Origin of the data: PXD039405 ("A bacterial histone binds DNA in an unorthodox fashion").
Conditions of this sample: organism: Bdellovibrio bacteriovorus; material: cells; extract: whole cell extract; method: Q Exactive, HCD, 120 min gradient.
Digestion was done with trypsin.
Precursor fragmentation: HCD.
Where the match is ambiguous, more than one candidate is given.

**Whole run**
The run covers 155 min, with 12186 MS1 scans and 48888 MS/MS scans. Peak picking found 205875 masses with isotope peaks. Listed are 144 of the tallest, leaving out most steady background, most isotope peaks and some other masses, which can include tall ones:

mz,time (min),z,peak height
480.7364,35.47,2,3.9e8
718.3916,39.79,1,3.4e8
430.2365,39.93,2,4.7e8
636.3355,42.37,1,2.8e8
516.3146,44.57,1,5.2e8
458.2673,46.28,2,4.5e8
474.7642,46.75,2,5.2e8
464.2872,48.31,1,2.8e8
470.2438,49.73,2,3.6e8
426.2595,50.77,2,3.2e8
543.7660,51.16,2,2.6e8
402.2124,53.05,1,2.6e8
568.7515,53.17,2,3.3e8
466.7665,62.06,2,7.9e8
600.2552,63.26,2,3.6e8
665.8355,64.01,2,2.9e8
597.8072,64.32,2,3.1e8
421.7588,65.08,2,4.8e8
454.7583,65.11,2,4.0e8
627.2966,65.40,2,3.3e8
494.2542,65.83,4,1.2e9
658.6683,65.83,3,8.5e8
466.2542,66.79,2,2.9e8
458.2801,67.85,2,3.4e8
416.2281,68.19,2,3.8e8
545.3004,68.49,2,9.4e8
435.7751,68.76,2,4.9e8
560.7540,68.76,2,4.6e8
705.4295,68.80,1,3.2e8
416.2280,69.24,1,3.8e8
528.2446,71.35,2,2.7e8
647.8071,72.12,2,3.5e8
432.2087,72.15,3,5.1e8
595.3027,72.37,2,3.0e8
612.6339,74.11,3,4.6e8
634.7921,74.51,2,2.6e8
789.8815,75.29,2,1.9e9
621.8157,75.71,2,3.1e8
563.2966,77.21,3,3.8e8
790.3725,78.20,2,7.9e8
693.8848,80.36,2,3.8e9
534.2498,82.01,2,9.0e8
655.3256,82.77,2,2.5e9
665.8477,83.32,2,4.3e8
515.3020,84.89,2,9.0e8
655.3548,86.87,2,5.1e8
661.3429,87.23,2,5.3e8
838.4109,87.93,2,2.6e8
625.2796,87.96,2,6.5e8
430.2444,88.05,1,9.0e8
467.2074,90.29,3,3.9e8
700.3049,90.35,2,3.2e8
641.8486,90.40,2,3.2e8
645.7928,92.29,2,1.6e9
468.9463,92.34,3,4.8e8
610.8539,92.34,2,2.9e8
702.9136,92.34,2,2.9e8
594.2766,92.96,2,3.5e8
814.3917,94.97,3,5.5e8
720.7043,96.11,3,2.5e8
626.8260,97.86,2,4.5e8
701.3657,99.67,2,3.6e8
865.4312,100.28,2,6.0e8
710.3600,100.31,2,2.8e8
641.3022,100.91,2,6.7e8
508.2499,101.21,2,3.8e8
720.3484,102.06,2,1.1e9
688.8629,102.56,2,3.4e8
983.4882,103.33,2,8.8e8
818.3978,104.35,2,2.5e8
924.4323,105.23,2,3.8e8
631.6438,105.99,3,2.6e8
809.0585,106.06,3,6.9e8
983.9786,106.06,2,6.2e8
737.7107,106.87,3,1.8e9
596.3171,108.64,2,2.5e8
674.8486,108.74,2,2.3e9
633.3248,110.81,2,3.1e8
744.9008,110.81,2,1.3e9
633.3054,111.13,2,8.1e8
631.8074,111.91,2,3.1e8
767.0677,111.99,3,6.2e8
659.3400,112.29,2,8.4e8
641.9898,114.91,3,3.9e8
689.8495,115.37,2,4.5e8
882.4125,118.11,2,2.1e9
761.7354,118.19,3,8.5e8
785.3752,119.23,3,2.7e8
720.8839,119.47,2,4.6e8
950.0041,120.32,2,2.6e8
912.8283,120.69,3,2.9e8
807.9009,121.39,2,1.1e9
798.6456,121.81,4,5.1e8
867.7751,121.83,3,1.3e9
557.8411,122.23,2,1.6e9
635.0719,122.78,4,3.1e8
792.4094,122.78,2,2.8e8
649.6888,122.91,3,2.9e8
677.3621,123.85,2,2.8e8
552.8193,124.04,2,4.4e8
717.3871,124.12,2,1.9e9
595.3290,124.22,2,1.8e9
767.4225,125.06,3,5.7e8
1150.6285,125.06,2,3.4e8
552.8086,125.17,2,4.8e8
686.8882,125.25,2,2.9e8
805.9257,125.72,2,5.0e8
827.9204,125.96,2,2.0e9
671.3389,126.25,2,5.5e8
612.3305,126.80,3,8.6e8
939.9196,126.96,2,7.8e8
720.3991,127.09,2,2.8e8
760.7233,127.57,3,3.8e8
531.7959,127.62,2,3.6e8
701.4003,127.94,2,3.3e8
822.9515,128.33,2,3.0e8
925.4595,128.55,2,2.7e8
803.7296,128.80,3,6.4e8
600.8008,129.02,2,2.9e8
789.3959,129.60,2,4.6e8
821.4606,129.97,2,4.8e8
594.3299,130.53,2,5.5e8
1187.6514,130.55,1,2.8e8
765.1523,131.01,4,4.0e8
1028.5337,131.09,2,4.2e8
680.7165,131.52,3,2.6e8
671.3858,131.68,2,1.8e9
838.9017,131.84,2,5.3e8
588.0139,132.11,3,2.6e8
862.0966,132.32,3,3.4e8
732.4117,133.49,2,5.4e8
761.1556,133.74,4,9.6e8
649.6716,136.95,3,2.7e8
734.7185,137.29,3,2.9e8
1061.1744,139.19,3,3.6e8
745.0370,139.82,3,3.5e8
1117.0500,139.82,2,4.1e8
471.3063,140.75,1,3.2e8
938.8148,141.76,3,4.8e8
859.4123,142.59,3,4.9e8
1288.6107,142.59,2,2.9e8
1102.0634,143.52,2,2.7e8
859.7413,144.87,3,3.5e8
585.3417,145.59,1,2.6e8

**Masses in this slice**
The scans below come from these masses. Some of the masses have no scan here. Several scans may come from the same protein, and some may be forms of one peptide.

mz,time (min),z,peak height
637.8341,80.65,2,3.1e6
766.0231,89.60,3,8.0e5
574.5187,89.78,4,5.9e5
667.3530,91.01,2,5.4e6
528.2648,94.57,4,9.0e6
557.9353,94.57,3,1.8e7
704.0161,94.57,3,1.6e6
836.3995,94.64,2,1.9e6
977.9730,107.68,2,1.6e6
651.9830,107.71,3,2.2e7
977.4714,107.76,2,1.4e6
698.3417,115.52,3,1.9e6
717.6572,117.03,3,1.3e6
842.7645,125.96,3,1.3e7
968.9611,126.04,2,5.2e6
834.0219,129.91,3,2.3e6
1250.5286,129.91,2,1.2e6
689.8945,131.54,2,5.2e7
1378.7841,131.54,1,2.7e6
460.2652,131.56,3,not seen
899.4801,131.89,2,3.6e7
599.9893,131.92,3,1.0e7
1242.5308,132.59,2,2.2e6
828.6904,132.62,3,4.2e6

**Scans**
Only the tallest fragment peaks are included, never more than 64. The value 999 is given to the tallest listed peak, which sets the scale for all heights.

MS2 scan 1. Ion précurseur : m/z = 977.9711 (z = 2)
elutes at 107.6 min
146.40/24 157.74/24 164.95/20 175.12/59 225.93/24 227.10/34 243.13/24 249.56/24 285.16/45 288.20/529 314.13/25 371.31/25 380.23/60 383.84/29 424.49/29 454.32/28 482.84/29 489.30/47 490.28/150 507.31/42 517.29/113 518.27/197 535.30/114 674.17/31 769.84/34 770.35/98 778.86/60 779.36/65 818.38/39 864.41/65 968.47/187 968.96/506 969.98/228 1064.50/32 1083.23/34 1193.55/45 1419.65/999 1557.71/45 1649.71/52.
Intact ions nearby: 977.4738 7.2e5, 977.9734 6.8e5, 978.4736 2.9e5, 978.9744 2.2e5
Peptide: QVGLHPEEYSFYTDLR isolated at M+1 (prob. 90%)
From: Asparagine--tRNA ligase (asnS, Q6MP15)
Matched peaks:
* 175.12 = y1
* 227.10 = internal PE
* 285.16 = b3
* 288.20 = y2
* 380.23 = b4-H2O
* 517.29 = b5-H2O
* 518.27 = b5-NH3
* 535.30 = b5
* 769.84 = y12-H2O^2
* 770.35 = y12-NH3^2
* 778.86 = y12^2
* 779.36 = y12^2 isotope
* 968.47 = p-H2O^2
* 968.96 = p-NH3^2
* 1064.50 = y8
* 1193.55 = y9
* 1419.65 = y11
* 1649.71 = b14-NH3

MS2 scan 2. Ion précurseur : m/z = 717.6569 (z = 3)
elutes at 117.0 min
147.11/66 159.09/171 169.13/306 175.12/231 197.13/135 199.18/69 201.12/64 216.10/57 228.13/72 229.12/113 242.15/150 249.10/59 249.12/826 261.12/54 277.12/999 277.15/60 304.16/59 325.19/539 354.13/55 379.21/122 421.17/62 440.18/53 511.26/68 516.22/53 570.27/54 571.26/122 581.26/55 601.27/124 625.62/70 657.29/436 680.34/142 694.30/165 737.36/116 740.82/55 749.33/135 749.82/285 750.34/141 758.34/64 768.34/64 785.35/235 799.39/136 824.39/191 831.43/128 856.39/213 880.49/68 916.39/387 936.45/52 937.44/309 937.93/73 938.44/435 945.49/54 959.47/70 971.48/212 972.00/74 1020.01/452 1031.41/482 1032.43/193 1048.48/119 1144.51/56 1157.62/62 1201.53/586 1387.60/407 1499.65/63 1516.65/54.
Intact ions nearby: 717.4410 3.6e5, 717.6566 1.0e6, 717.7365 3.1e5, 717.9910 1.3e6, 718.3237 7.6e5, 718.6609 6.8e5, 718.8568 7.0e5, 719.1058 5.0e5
Peptide: FEYPVQWGIDMQSEHER (prob. 99%)
From: Asparagine--tRNA ligase (asnS, Q6MP15)
Matched peaks:
* 159.09 = immonium W
* 169.13 = internal PV-CO
* 175.12 = y1
* 197.13 = internal PV
* 201.12 = internal ID-CO
* 216.10 = internal QS
* 228.13 = internal VQ
* 229.12 = internal ID
* 249.12 = a2
* 261.12 = internal YP
* 277.12 = b2
* 304.16 = y2
* 325.19 = internal PVQ
* 440.18 = b3
* 511.26 = internal PVQW
* 516.22 = y8^2
* 570.27 = y4
* 571.26 = y14^3
* 601.27 = y10^2
* 625.62 = y15^3
* 657.29 = y5
* 694.30 = y11^2
* 749.33 = y12-H2O^2
* 749.82 = y12-NH3^2
* 758.34 = y12^2
* 768.34 = y6-NH3
* 785.35 = y6
* 856.39 = y14^2
* 916.39 = y7
* 937.93 = y15^2
* 1031.41 = y8
* 1144.51 = y9
* 1201.53 = y10
* 1387.60 = y11

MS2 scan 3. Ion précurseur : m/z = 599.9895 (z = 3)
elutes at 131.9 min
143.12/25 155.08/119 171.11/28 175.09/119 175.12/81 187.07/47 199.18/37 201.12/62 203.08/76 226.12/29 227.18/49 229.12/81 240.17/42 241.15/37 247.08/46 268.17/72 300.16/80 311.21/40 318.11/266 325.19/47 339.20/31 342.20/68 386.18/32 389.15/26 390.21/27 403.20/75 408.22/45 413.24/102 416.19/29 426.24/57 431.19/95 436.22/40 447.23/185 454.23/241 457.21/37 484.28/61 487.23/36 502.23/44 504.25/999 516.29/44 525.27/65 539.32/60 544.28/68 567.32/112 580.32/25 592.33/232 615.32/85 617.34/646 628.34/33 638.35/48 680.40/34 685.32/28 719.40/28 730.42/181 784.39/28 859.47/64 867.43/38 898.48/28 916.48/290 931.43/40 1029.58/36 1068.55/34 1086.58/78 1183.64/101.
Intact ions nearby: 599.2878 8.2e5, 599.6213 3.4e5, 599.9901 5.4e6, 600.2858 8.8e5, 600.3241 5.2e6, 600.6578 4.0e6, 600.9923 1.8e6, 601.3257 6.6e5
Peptide: AMDLLAPGIGEIIGGSQR (prob. 99%)
From: Asparagine--tRNA ligase (asnS, Q6MP15)
Matched peaks:
* 143.12 = internal GI-CO
* 155.08 = internal PG
* 171.11 = internal GI
* 175.09 = a2
* 175.12 = y1
* 187.07 = internal GE
* 199.18 = internal LL-CO
* 201.12 = internal DL-CO
* 203.08 = b2
* 226.12 = internal APG
* 227.18 = internal LL
* 229.12 = internal DL
* 247.08 = internal MD
* 268.17 = internal PGI
* 300.16 = internal IGE
* 318.11 = b3
* 325.19 = internal PGIG
* 339.20 = internal LAPG
* 342.20 = internal DLL
* 390.21 = y3
* 403.20 = a4
* 413.24 = internal DLLA
* 431.19 = b4
* 447.23 = y4
* 454.23 = internal PGIGE
* 487.23 = y5-NH3
* 504.25 = y5
* 516.29 = a5
* 544.28 = b5
* 567.32 = internal PGIGEI
* 592.33 = y12^2
* 615.32 = b6
* 617.34 = y6
* 730.42 = y7
* 859.47 = y8
* 898.48 = y9-H2O
* 916.48 = y9
* 1068.55 = b11
* 1086.58 = y11
* 1183.64 = y12

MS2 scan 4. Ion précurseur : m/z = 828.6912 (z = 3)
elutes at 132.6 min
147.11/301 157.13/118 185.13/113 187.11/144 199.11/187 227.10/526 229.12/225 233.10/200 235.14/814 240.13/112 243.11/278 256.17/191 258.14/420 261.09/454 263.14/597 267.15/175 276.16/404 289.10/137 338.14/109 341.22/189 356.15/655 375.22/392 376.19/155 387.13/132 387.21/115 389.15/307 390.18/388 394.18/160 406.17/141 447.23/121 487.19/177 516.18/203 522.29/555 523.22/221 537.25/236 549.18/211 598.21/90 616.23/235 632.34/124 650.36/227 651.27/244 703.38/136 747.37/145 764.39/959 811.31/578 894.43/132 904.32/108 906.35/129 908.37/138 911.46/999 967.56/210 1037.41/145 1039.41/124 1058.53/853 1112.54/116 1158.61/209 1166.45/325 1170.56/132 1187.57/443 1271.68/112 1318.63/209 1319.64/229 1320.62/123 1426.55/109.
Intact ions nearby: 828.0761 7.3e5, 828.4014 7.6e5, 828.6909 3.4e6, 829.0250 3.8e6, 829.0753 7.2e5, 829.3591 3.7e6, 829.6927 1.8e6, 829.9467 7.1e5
Peptide: YVMEQC[Carbamidomethyl]PEEMEFFNQFVEK (prob. 99%)
From: Asparagine--tRNA ligase (asnS, Q6MP15)
Matched peaks:
* 147.11 = y1
* 199.11 = internal PE-CO
* 227.10 = internal PE
* 229.12 = internal VE
* 233.10 = internal ME-CO
* 235.14 = a2
* 243.11 = internal NQ
* 258.14 = y2-H2O
* 261.09 = internal ME
* 263.14 = b2
* 276.16 = y2
* 289.10 = internal QC[Carbamidomethyl]
* 338.14 = internal PEE-H2O
* 356.15 = internal PEE
* 375.22 = y3
* 376.19 = internal FVE
* 387.13 = internal C[Carbamidomethyl]PE
* 389.15 = internal MEQ
* 394.18 = b3
* 447.23 = y7-H2O^2
* 487.19 = internal PEEM
* 516.18 = internal C[Carbamidomethyl]PEE
* 522.29 = y4
* 523.22 = b4
* 537.25 = internal FFNQ
* 549.18 = internal MEQC[Carbamidomethyl]
* 616.23 = internal PEEME
* 632.34 = y5-H2O
* 747.37 = y6-NH3
* 764.39 = y6
* 811.31 = b6
* 894.43 = y7-NH3
* 908.37 = b7
* 911.46 = y7
* 1037.41 = b8
* 1058.53 = y8
* 1166.45 = b9
* 1187.57 = y9
* 1318.63 = y10
* 1319.64 = y10 isotope
* 1426.55 = b11

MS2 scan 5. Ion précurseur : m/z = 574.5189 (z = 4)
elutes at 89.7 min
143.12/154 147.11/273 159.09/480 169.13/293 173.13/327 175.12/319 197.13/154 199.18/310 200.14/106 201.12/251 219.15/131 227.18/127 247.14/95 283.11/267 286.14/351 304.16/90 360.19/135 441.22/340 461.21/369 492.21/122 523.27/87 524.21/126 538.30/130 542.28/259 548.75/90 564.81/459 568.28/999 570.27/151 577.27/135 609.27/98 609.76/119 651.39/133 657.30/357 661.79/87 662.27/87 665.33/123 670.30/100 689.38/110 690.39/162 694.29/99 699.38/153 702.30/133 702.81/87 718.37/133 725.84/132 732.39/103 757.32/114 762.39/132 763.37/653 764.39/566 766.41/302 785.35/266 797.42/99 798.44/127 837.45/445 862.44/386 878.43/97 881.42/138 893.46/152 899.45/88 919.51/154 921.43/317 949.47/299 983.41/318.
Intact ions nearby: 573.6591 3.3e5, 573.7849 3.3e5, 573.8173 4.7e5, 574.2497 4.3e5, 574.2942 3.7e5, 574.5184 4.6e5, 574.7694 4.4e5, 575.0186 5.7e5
Relative to scan 2, the neutral mass is about 144.10 Da heavier. Shared peaks include that scan's y1, y2, y4, y5 and y6.
Peptide: KFEYPVQWGIDM[Oxidation]QSEHER (prob. 99%)
From: Asparagine--tRNA ligase (asnS, Q6MP15)
Matched peaks:
* 159.09 = immonium W
* 175.12 = y1
* 286.14 = internal GID
* 304.16 = y2
* 360.19 = internal YPV
* 441.22 = y3
* 492.21 = y8-CH4SO^2
* 524.21 = y8^2
* 568.28 = b4
* 570.27 = y4
* 609.27 = y10^2
* 609.76 = y10^2 isotope
* 657.30 = y5
* 665.33 = b5
* 670.30 = y11-CH4SO^2
* 702.30 = y11^2
* 757.32 = y12-H2O^2
* 764.39 = b6
* 785.35 = y6

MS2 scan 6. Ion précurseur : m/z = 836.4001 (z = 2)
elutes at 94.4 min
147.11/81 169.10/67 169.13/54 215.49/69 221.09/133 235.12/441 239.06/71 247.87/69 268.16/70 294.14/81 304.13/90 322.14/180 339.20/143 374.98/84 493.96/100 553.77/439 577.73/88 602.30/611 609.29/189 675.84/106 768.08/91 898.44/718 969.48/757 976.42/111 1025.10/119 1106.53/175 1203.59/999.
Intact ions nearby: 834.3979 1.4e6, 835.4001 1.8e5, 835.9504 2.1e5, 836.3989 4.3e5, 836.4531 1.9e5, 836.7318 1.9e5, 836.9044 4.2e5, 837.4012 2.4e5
Peptide: YGTFPHAGYGLGFER (prob. 90%)
From: Asparagine--tRNA ligase (asnS, Q6MP15)
Matched peaks:
* 221.09 = b2
* 235.12 = internal PH
* 294.14 = a3
* 304.13 = b3-H2O
* 322.14 = b3
* 553.77 = y10^2
* 602.30 = y11^2
* 675.84 = y12^2
* 898.44 = y8
* 969.48 = y9
* 1106.53 = y10
* 1203.59 = y11

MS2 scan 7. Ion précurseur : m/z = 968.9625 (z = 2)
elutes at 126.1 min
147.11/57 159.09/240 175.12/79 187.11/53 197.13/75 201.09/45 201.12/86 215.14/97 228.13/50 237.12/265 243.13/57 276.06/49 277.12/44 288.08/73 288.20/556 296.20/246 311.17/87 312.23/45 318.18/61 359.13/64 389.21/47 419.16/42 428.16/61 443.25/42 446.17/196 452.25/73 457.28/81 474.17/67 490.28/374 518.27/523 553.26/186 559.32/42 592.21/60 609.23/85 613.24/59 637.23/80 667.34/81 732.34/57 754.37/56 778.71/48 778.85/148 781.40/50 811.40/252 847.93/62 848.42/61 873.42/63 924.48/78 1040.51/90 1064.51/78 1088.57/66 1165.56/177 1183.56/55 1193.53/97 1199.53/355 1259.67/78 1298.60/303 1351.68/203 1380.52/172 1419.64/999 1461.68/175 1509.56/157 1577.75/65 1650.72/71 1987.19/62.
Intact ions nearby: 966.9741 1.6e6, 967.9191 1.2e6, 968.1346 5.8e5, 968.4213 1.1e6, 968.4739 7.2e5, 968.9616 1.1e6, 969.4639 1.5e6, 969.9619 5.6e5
Peptide: [Gln->pyro-Glu]-QVGLHPEEYSFYTDLR (prob. 90%)
From: Asparagine--tRNA ligase (asnS, Q6MP15)
Matched peaks:
* 175.12 = y1
* 288.20 = y2
* 490.28 = a5
* 518.27 = b5
* 667.34 = y5
* 778.85 = y12^2
* 1064.51 = y8
* 1419.64 = y11

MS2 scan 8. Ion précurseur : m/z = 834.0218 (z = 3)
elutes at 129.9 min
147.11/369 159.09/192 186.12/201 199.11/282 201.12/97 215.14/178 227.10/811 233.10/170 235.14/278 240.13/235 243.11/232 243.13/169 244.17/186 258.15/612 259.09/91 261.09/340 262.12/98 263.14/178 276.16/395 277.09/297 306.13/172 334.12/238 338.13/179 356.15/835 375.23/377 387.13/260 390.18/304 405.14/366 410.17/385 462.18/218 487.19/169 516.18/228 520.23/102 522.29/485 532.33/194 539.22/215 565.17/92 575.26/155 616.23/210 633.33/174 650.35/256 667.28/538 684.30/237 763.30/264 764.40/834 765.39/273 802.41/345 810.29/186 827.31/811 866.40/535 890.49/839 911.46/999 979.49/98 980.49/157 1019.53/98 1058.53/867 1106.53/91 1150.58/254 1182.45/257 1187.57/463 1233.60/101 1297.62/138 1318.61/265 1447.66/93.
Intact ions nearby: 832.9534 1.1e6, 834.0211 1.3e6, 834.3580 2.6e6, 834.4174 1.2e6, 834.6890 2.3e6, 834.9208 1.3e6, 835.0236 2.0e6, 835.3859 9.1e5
Against scan 4, this peptide measures about 15.99 Da heavier. Recurring here: scan 4's y2, y3, y4, y6, y7, y8, y9 and y10. Shifted by that mass: that scan's b3 to 410.17, b4 to 539.22, b6 to 827.31, b9 to 1182.45.
Peptide: YVM[Oxidation]EQC[Carbamidomethyl]PEEMEFFNQFVEK (prob. 99%)
From: Asparagine--tRNA ligase (asnS, Q6MP15)
Matched peaks:
* 147.11 = y1
* 199.11 = internal PE-CO
* 227.10 = internal PE
* 233.10 = internal EM-CO
* 235.14 = a2
* 243.11 = internal NQ
* 258.15 = y2-H2O
* 259.09 = internal EE
* 261.09 = internal EM
* 262.12 = internal FN
* 263.14 = b2
* 276.16 = y2
* 277.09 = internal M[Oxidation]E
* 338.13 = internal PEE-H2O
* 356.15 = internal PEE
* 375.23 = y3
* 387.13 = internal C[Carbamidomethyl]PE
* 390.18 = internal FNQ
* 410.17 = b3
* 487.19 = internal PEEM
* 516.18 = internal C[Carbamidomethyl]PEE
* 522.29 = y4
* 539.22 = b4
* 565.17 = internal M[Oxidation]EQC[Carbamidomethyl]
* 616.23 = internal PEEME
* 633.33 = y5-NH3
* 650.35 = y5
* 667.28 = b5
* 763.30 = b6-CH4SO
* 764.40 = y6
* 810.29 = b6-NH3
* 827.31 = b6
* 911.46 = y7
* 1058.53 = y8
* 1182.45 = b9
* 1187.57 = y9
* 1318.61 = y10
* 1447.66 = y11

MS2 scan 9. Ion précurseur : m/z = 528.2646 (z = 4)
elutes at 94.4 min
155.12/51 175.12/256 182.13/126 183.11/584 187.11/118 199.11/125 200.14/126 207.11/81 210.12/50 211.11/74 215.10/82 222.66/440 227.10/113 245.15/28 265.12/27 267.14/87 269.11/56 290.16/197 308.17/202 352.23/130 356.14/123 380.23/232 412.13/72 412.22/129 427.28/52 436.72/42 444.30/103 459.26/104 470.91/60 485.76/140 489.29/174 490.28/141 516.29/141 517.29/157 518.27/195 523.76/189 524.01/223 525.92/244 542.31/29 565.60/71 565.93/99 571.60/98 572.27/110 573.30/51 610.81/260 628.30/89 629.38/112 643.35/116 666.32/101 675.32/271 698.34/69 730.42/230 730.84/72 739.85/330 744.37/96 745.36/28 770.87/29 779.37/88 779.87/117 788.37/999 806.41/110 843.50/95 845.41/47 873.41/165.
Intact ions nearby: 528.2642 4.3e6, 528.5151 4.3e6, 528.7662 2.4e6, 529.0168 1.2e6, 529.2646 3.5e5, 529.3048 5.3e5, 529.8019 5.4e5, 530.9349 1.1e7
Peptide: QVGLHPEEYSFYTDLRR (prob. 99%)
From: Asparagine--tRNA ligase (asnS, Q6MP15)
Matched peaks:
* 175.12 = y1
* 199.11 = internal PE-CO
* 200.14 = a2
* 210.12 = b2-H2O
* 211.11 = b2-NH3
* 222.66 = y3^2
* 227.10 = internal PE
* 265.12 = internal YT
* 267.14 = b3-H2O
* 308.17 = internal GLH
* 356.14 = internal PEE
* 380.23 = b4-H2O
* 412.22 = y6^2
* 427.28 = y3-NH3
* 444.30 = y3
* 485.76 = y7^2
* 517.29 = b5-H2O
* 518.27 = b5-NH3
* 523.76 = p-H2O^4
* 524.01 = p-NH3^4
* 525.92 = y12^3
* 542.31 = y4-NH3
* 571.60 = y13^3
* 610.81 = y9^2
* 628.30 = y15^3
* 643.35 = y5-NH3
* 666.32 = y10-H2O^2
* 675.32 = y10^2
* 730.84 = y11-H2O^2
* 739.85 = y11^2
* 744.37 = b7-NH3
* 779.37 = y12-H2O^2
* 779.87 = y12-NH3^2
* 788.37 = y12^2
* 806.41 = y6-NH3
* 873.41 = b8-NH3

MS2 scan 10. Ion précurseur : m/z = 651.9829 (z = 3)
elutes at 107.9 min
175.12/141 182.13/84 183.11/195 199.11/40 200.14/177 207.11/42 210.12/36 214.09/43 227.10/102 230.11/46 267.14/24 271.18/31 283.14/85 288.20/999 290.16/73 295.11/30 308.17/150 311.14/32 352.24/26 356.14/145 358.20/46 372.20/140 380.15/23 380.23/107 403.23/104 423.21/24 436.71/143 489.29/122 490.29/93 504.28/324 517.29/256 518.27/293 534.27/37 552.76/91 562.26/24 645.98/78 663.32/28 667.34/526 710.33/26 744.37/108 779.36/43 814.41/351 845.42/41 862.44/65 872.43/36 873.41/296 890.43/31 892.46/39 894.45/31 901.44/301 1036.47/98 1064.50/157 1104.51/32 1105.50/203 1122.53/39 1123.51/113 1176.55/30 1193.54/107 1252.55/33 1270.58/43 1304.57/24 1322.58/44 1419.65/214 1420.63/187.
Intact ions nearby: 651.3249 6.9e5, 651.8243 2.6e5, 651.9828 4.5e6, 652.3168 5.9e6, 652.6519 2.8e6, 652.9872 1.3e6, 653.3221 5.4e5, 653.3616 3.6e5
Against scan 7, this peptide measures about 17.02 Da heavier. Recurring here: that scan's y1, y2, y5, y8 and y11.
Peptide: QVGLHPEEYSFYTDLR (prob. 99%)
From: Asparagine--tRNA ligase (asnS, Q6MP15)
Matched peaks:
* 175.12 = y1
* 199.11 = internal PE-CO
* 200.14 = a2
* 210.12 = b2-H2O
* 227.10 = internal PE
* 267.14 = b3-H2O
* 271.18 = y2-NH3
* 283.14 = internal FY-CO
* 288.20 = y2
* 308.17 = internal GLH
* 311.14 = internal FY
* 356.14 = internal PEE
* 372.20 = b7-H2O^2
* 380.15 = internal EYS
* 380.23 = b4-H2O
* 403.23 = y3
* 436.71 = b8-H2O^2
* 504.28 = y4
* 517.29 = b5-H2O
* 518.27 = b5-NH3
* 645.98 = p-H2O^3
* 667.34 = y5
* 710.33 = y11^2
* 744.37 = b7-NH3
* 814.41 = y6
* 862.44 = a8
* 872.43 = b8-H2O
* 873.41 = b8-NH3
* 890.43 = b8
* 901.44 = y7
* 1036.47 = b9-NH3
* 1064.50 = y8
* 1122.53 = b10-H2O
* 1123.51 = b10-NH3
* 1193.54 = y9
* 1270.58 = b11-NH3
* 1304.57 = y10-H2O
* 1322.58 = y10
* 1419.65 = y11

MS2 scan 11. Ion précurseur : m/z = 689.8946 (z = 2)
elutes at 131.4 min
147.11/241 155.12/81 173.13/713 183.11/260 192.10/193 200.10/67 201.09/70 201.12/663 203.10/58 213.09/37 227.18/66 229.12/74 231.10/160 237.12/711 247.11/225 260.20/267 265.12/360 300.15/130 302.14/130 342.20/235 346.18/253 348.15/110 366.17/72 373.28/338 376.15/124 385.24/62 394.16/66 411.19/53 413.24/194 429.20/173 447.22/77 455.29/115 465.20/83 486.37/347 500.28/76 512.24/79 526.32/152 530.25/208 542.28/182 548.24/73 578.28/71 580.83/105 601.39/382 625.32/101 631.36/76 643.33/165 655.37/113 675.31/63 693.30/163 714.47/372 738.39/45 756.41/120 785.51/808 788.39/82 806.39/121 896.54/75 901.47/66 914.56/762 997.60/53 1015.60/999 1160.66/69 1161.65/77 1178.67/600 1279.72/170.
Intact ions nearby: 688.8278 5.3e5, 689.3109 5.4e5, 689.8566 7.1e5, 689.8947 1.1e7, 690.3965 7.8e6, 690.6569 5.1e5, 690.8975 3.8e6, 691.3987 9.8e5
Peptide: VTYTEAIDILLK (prob. 99%)
From: Asparagine--tRNA ligase (asnS, Q6MP15)
Matched peaks:
* 147.11 = y1
* 173.13 = a2
* 183.11 = b2-H2O
* 201.09 = internal EA
* 201.12 = b2
* 203.10 = internal TE-CO
* 213.09 = internal TE-H2O
* 227.18 = internal IL
* 229.12 = internal ID
* 231.10 = internal TE
* 237.12 = internal TY-CO
* 247.11 = internal TY-H2O
* 260.20 = y2
* 265.12 = internal TY
* 300.15 = internal AID
* 302.14 = internal TEA
* 342.20 = internal IDI
* 346.18 = b3-H2O
* 348.15 = internal TYT-H2O
* 366.17 = internal TYT
* 373.28 = y3
* 376.15 = internal YTE-H2O
* 394.16 = internal YTE
* 413.24 = internal AIDI
* 429.20 = internal EAID
* 447.22 = b4-H2O
* 465.20 = internal YTEA
* 486.37 = y4
* 580.83 = y10-H2O^2
* 601.39 = y5
* 631.36 = y11-H2O^2
* 714.47 = y6
* 785.51 = y7
* 896.54 = y8-H2O
* 914.56 = y8
* 997.60 = y9-H2O
* 1015.60 = y9
* 1160.66 = y10-H2O
* 1178.67 = y10
* 1279.72 = y11

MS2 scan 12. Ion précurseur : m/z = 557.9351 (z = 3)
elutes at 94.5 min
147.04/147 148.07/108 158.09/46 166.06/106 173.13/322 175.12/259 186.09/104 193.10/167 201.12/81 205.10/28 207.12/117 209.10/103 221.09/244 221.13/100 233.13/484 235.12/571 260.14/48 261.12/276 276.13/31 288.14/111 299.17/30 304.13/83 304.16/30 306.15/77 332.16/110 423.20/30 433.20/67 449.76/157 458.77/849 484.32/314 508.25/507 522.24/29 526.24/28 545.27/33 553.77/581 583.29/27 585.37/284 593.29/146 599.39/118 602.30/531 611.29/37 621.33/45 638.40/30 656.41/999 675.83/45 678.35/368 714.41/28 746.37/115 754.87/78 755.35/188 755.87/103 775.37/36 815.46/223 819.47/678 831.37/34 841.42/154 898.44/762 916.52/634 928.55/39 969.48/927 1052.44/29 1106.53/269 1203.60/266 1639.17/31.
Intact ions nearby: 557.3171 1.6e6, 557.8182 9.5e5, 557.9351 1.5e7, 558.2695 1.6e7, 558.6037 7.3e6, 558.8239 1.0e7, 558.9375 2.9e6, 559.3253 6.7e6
The same neutral mass as scan 6, at another charge and at about the same time. Recurring here: that scan's b2, y8, y9, y10, y10^2, y11, y11^2 and y12^2.
Peptide: YGTFPHAGYGLGFER (prob. 99%)
From: Asparagine--tRNA ligase (asnS, Q6MP15)
Matched peaks:
* 158.09 = y1-NH3
* 175.12 = y1
* 193.10 = a2
* 205.10 = internal GF
* 207.12 = internal PH-CO
* 209.10 = internal HA
* 221.09 = b2
* 235.12 = internal PH
* 304.13 = b3-H2O
* 304.16 = y2
* 306.15 = internal PHA
* 508.25 = y4
* 526.24 = b10^2
* 553.77 = y10^2
* 593.29 = y11-H2O^2
* 602.30 = y11^2
* 611.29 = b12^2
* 621.33 = y5
* 675.83 = y12^2
* 678.35 = y6
* 746.37 = y14-NH3^2
* 754.87 = y14^2
* 831.37 = b8
* 841.42 = y7
* 898.44 = y8
* 969.48 = y9
* 1106.53 = y10
* 1203.60 = y11
Likely co-fragmented peptide: SLPYATPLVR (2+, m/z 558.82): b2 201.12, y4 484.32, y5 585.37, y6 656.41, y7 819.47, y8 916.52

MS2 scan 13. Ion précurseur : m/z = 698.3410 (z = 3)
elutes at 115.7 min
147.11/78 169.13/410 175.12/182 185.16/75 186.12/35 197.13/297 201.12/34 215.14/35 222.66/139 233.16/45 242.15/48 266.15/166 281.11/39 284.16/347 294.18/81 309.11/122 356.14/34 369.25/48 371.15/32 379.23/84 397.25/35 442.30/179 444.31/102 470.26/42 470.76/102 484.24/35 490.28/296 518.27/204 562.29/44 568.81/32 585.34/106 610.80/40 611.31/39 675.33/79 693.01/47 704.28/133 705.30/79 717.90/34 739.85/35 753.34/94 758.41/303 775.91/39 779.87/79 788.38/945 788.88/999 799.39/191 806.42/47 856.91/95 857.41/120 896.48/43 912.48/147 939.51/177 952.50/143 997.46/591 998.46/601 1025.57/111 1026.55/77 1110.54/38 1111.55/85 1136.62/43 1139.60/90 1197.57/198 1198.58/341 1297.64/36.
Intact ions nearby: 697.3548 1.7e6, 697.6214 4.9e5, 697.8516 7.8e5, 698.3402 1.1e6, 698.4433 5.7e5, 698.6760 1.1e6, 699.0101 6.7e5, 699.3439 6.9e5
Against scan 9, this peptide measures about 17.03 Da lighter. Recurring here: scan 9's y1, y3, y3^2, y9^2, y10^2, y11^2 and y12^2.
Peptide: [Gln->pyro-Glu]-QVGLHPEEYSFYTDLRR (prob. 90%)
From: Asparagine--tRNA ligase (asnS, Q6MP15)
Matched peaks:
* 175.12 = y1
* 222.66 = y3^2
* 356.14 = internal PEE
* 444.31 = y3
* 490.28 = a5
* 518.27 = b5
* 610.80 = y9^2
* 675.33 = y10^2
* 739.85 = y11^2
* 779.87 = y12-NH3^2
* 788.38 = y12^2
* 788.88 = y12^2 isotope
* 806.42 = y6-NH3
* 856.91 = y13^2
* 857.41 = y13^2 isotope
* 952.50 = y7-H2O

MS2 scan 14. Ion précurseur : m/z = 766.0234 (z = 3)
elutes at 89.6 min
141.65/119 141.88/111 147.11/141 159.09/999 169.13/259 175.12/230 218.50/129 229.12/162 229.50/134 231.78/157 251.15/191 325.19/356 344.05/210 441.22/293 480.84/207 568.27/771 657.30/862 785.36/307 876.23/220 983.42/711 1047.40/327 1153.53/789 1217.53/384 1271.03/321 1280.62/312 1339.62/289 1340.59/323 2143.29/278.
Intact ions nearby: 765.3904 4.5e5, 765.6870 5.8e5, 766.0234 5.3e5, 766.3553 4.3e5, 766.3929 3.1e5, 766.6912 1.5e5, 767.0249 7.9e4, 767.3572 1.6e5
Peptide: KFEYPVQWGIDM[Oxidation]QSEHER isolated at M+1 (prob. 90%)
From: Asparagine--tRNA ligase (asnS, Q6MP15)
Matched peaks:
* 159.09 = immonium W
* 175.12 = y1
* 229.12 = internal ID
* 325.19 = internal PVQ
* 441.22 = y3
* 568.27 = b4
* 657.30 = y5
* 785.36 = y6
* 983.42 = y8-CH4SO
* 1047.40 = y8
* 1153.53 = y10-CH4SO
* 1217.53 = y10

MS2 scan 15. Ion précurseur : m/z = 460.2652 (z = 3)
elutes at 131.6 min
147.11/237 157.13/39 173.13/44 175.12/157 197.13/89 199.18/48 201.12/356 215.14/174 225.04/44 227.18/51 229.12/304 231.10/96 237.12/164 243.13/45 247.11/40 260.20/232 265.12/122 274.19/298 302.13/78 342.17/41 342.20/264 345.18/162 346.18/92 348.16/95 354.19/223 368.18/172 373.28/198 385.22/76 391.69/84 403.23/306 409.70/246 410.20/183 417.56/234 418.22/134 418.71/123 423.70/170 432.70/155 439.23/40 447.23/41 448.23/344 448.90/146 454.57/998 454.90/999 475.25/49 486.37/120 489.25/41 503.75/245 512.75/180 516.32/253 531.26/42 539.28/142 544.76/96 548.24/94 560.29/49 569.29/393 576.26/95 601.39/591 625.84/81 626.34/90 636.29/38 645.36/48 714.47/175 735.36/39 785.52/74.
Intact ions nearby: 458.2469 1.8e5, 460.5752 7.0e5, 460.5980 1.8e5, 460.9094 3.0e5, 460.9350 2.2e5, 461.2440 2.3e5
The same neutral mass as scan 11, at another charge and at about the same time. Recurring here: that scan's b2, y1, y2, y3, y4, y5, y6 and y7.
Peptide: VTYTEAIDILLK (prob. 99%)
From: Asparagine--tRNA ligase (asnS, Q6MP15)
Matched peaks:
* 147.11 = y1
* 173.13 = a2
* 201.12 = b2
* 260.20 = y2
* 302.13 = internal TEA
* 342.20 = internal IDI
* 346.18 = b3-H2O
* 373.28 = y3
* 447.23 = b4-H2O
* 486.37 = y4
* 576.26 = b5-H2O
* 601.39 = y5
* 714.47 = y6
* 785.52 = y7

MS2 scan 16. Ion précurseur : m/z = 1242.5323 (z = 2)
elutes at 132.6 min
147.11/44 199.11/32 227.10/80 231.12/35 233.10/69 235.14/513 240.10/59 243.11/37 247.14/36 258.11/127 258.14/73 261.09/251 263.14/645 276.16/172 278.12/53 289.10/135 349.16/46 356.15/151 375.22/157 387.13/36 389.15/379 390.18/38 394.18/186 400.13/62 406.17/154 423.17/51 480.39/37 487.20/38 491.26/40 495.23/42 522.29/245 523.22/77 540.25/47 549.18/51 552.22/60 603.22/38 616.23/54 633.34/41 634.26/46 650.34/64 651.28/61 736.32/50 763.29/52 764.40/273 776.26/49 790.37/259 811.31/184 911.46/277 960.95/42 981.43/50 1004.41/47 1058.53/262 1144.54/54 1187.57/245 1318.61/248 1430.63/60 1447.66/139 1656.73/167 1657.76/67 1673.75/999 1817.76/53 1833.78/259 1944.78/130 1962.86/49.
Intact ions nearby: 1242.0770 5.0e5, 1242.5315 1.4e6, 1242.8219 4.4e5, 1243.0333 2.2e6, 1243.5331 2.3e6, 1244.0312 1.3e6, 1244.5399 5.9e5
The same neutral mass as scan 4, in a different charge state and at about the same time. Shared peaks include that scan's y2, y3, y4, y6, y7, y8, y9 and y10.
Peptide: YVMEQC[Carbamidomethyl]PEEMEFFNQFVEK (prob. 99%)
From: Asparagine--tRNA ligase (asnS, Q6MP15)
Matched peaks:
* 147.11 = y1
* 199.11 = internal PE-CO
* 227.10 = internal PE
* 231.12 = internal VM
* 233.10 = internal ME-CO
* 235.14 = a2
* 240.10 = internal EQ-H2O
* 243.11 = internal NQ
* 247.14 = internal FV
* 258.11 = internal EQ
* 258.14 = y2-H2O
* 261.09 = internal ME
* 263.14 = b2
* 276.16 = y2
* 289.10 = internal QC[Carbamidomethyl]
* 356.15 = internal PEE
* 375.22 = y3
* 387.13 = internal C[Carbamidomethyl]PE
* 389.15 = internal MEQ
* 390.18 = internal FNQ
* 394.18 = b3
* 495.23 = a4
* 522.29 = y4
* 523.22 = b4
* 549.18 = internal MEQC[Carbamidomethyl]
* 616.23 = internal PEEME
* 634.26 = b5-NH3
* 650.34 = y5
* 651.28 = b5
* 763.29 = internal PEEMEF
* 764.40 = y6
* 811.31 = b6
* 911.46 = y7
* 981.43 = y15^2
* 1058.53 = y8
* 1187.57 = y9
* 1318.61 = y10
* 1430.63 = y11-NH3
* 1447.66 = y11
* 1656.73 = y13-NH3
* 1673.75 = y13
* 1833.78 = y14
* 1944.78 = b15-H2O

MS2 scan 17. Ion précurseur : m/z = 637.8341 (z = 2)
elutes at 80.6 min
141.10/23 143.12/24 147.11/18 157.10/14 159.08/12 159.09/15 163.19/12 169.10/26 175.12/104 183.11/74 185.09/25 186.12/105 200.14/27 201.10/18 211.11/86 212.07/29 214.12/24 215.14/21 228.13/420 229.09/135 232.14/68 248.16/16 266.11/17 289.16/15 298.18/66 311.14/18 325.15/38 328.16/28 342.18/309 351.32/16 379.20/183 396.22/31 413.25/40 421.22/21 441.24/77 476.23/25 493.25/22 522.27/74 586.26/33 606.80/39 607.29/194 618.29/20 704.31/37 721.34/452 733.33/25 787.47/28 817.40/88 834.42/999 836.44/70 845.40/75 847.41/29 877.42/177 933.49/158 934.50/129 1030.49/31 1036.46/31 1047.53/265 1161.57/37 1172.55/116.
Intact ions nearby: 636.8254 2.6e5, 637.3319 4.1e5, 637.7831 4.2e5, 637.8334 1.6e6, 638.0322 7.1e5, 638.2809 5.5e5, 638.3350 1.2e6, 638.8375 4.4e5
Peptide: LNNVLNNNFGR (prob. 99%)
From: Asparagine--tRNA ligase (asnS, Q6MP15)
Matched peaks:
* 175.12 = y1
* 186.12 = internal NV-CO
* 200.14 = a2
* 201.10 = internal NN-CO
* 211.11 = b2-NH3
* 214.12 = internal NV
* 228.13 = b2
* 229.09 = internal NN
* 232.14 = y2
* 325.15 = b3-NH3
* 328.16 = internal NNV
* 342.18 = b3
* 413.25 = a4
* 441.24 = b4
* 476.23 = y4-NH3
* 493.25 = y4
* 607.29 = y5
* 704.31 = y6-NH3
* 721.34 = y6
* 834.42 = y7
* 933.49 = y8
* 1030.49 = y9-NH3
* 1047.53 = y9
* 1161.57 = y10

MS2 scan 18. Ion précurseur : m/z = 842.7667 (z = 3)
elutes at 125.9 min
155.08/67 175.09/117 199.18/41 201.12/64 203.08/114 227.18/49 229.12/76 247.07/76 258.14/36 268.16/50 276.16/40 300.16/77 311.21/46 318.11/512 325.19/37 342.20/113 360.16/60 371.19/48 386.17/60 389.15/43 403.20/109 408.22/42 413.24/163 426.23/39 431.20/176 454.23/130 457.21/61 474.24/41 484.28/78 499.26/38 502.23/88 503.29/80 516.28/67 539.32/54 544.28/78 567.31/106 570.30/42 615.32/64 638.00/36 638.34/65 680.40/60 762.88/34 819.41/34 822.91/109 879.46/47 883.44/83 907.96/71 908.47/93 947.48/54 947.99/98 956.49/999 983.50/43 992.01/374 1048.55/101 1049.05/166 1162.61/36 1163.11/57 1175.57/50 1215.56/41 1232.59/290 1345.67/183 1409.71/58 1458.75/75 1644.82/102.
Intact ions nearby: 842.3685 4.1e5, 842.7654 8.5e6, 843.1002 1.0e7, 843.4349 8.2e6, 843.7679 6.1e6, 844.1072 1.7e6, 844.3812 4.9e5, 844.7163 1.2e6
Against scan 3, this peptide measures about 728.33 Da heavier. Recurring here: that scan's b2, b3, b4, b5 and b6. Moved by the same mass: that scan's y4 to 1175.57 (y10 here), y5 to 1232.59 (y11 here), y6 to 1345.67 (y12 here), y7 to 1458.75 (y13 here), y9 to 1644.82 (y15 here).
Peptide: AMDLLAPGIGEIIGGSQREDNLEK (prob. 99%)
From: Asparagine--tRNA ligase (asnS, Q6MP15)
Matched peaks:
* 155.08 = internal PG
* 175.09 = a2
* 199.18 = internal LL-CO
* 201.12 = internal DL-CO
* 203.08 = b2
* 227.18 = internal LL
* 229.12 = internal DL
* 247.07 = internal MD
* 258.14 = y2-H2O
* 268.16 = internal PGI
* 276.16 = y2
* 300.16 = internal IGE
* 318.11 = b3
* 325.19 = internal PGIG
* 342.20 = internal DLL
* 360.16 = internal MDL
* 403.20 = a4
* 413.24 = internal DLLA
* 431.20 = b4
* 454.23 = internal PGIGE
* 503.29 = y4
* 516.28 = a5
* 544.28 = b5
* 567.31 = internal PGIGEI
* 615.32 = b6
* 822.91 = y15^2
* 879.46 = y16^2
* 907.96 = y17^2
* 908.47 = y17^2 isotope
* 947.48 = y18-H2O^2
* 947.99 = y18-NH3^2
* 956.49 = y18^2
* 983.50 = y19-NH3^2
* 992.01 = y19^2
* 1048.55 = y20^2
* 1049.05 = y20^2 isotope
* 1162.61 = y22^2
* 1163.11 = y22^2 isotope
* 1175.57 = y10
* 1215.56 = y11-NH3
* 1232.59 = y11
* 1345.67 = y12
* 1458.75 = y13
* 1644.82 = y15

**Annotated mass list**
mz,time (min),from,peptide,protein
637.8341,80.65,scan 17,LNNVLNNNFGR,asnS
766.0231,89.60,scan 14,KFEYPVQWGIDM[Oxidation]QSEHER isolated at M+1,asnS
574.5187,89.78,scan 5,KFEYPVQWGIDM[Oxidation]QSEHER,asnS
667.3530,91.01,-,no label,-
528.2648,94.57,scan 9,QVGLHPEEYSFYTDLRR,asnS
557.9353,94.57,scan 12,YGTFPHAGYGLGFER,asnS
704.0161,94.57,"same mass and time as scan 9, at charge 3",QVGLHPEEYSFYTDLRR,asnS
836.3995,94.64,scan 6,YGTFPHAGYGLGFER,asnS
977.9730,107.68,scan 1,QVGLHPEEYSFYTDLR isolated at M+1,asnS
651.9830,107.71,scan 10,QVGLHPEEYSFYTDLR,asnS
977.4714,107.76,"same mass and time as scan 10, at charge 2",QVGLHPEEYSFYTDLR,asnS
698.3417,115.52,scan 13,[Gln->pyro-Glu]-QVGLHPEEYSFYTDLRR,asnS
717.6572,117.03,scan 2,FEYPVQWGIDMQSEHER,asnS
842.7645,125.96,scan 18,AMDLLAPGIGEIIGGSQREDNLEK,asnS
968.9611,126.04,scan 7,[Gln->pyro-Glu]-QVGLHPEEYSFYTDLR,asnS
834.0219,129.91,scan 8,YVM[Oxidation]EQC[Carbamidomethyl]PEEMEFFNQFVEK,asnS
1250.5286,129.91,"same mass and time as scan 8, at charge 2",YVM[Oxidation]EQC[Carbamidomethyl]PEEMEFFNQFVEK,asnS
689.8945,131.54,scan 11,VTYTEAIDILLK,asnS
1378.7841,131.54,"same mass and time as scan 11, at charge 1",VTYTEAIDILLK,asnS
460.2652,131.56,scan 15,VTYTEAIDILLK,asnS
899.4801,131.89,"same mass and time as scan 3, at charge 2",AMDLLAPGIGEIIGGSQR,asnS
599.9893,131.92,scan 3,AMDLLAPGIGEIIGGSQR,asnS
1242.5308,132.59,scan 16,YVMEQC[Carbamidomethyl]PEEMEFFNQFVEK,asnS
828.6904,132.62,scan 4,YVMEQC[Carbamidomethyl]PEEMEFFNQFVEK,asnS

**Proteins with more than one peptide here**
- Scans 1, 2, 3, 4, 5, 6, 7, 8, 9, 10, 11, 12, 13, 14, 15, 16, 17 and 18: 10 peptides of Asparagine--tRNA ligase (asnS, Q6MP15). These scans cover residues 324-342, 348-370, 374-391, 427-450 and 457-488 of its 514 residues.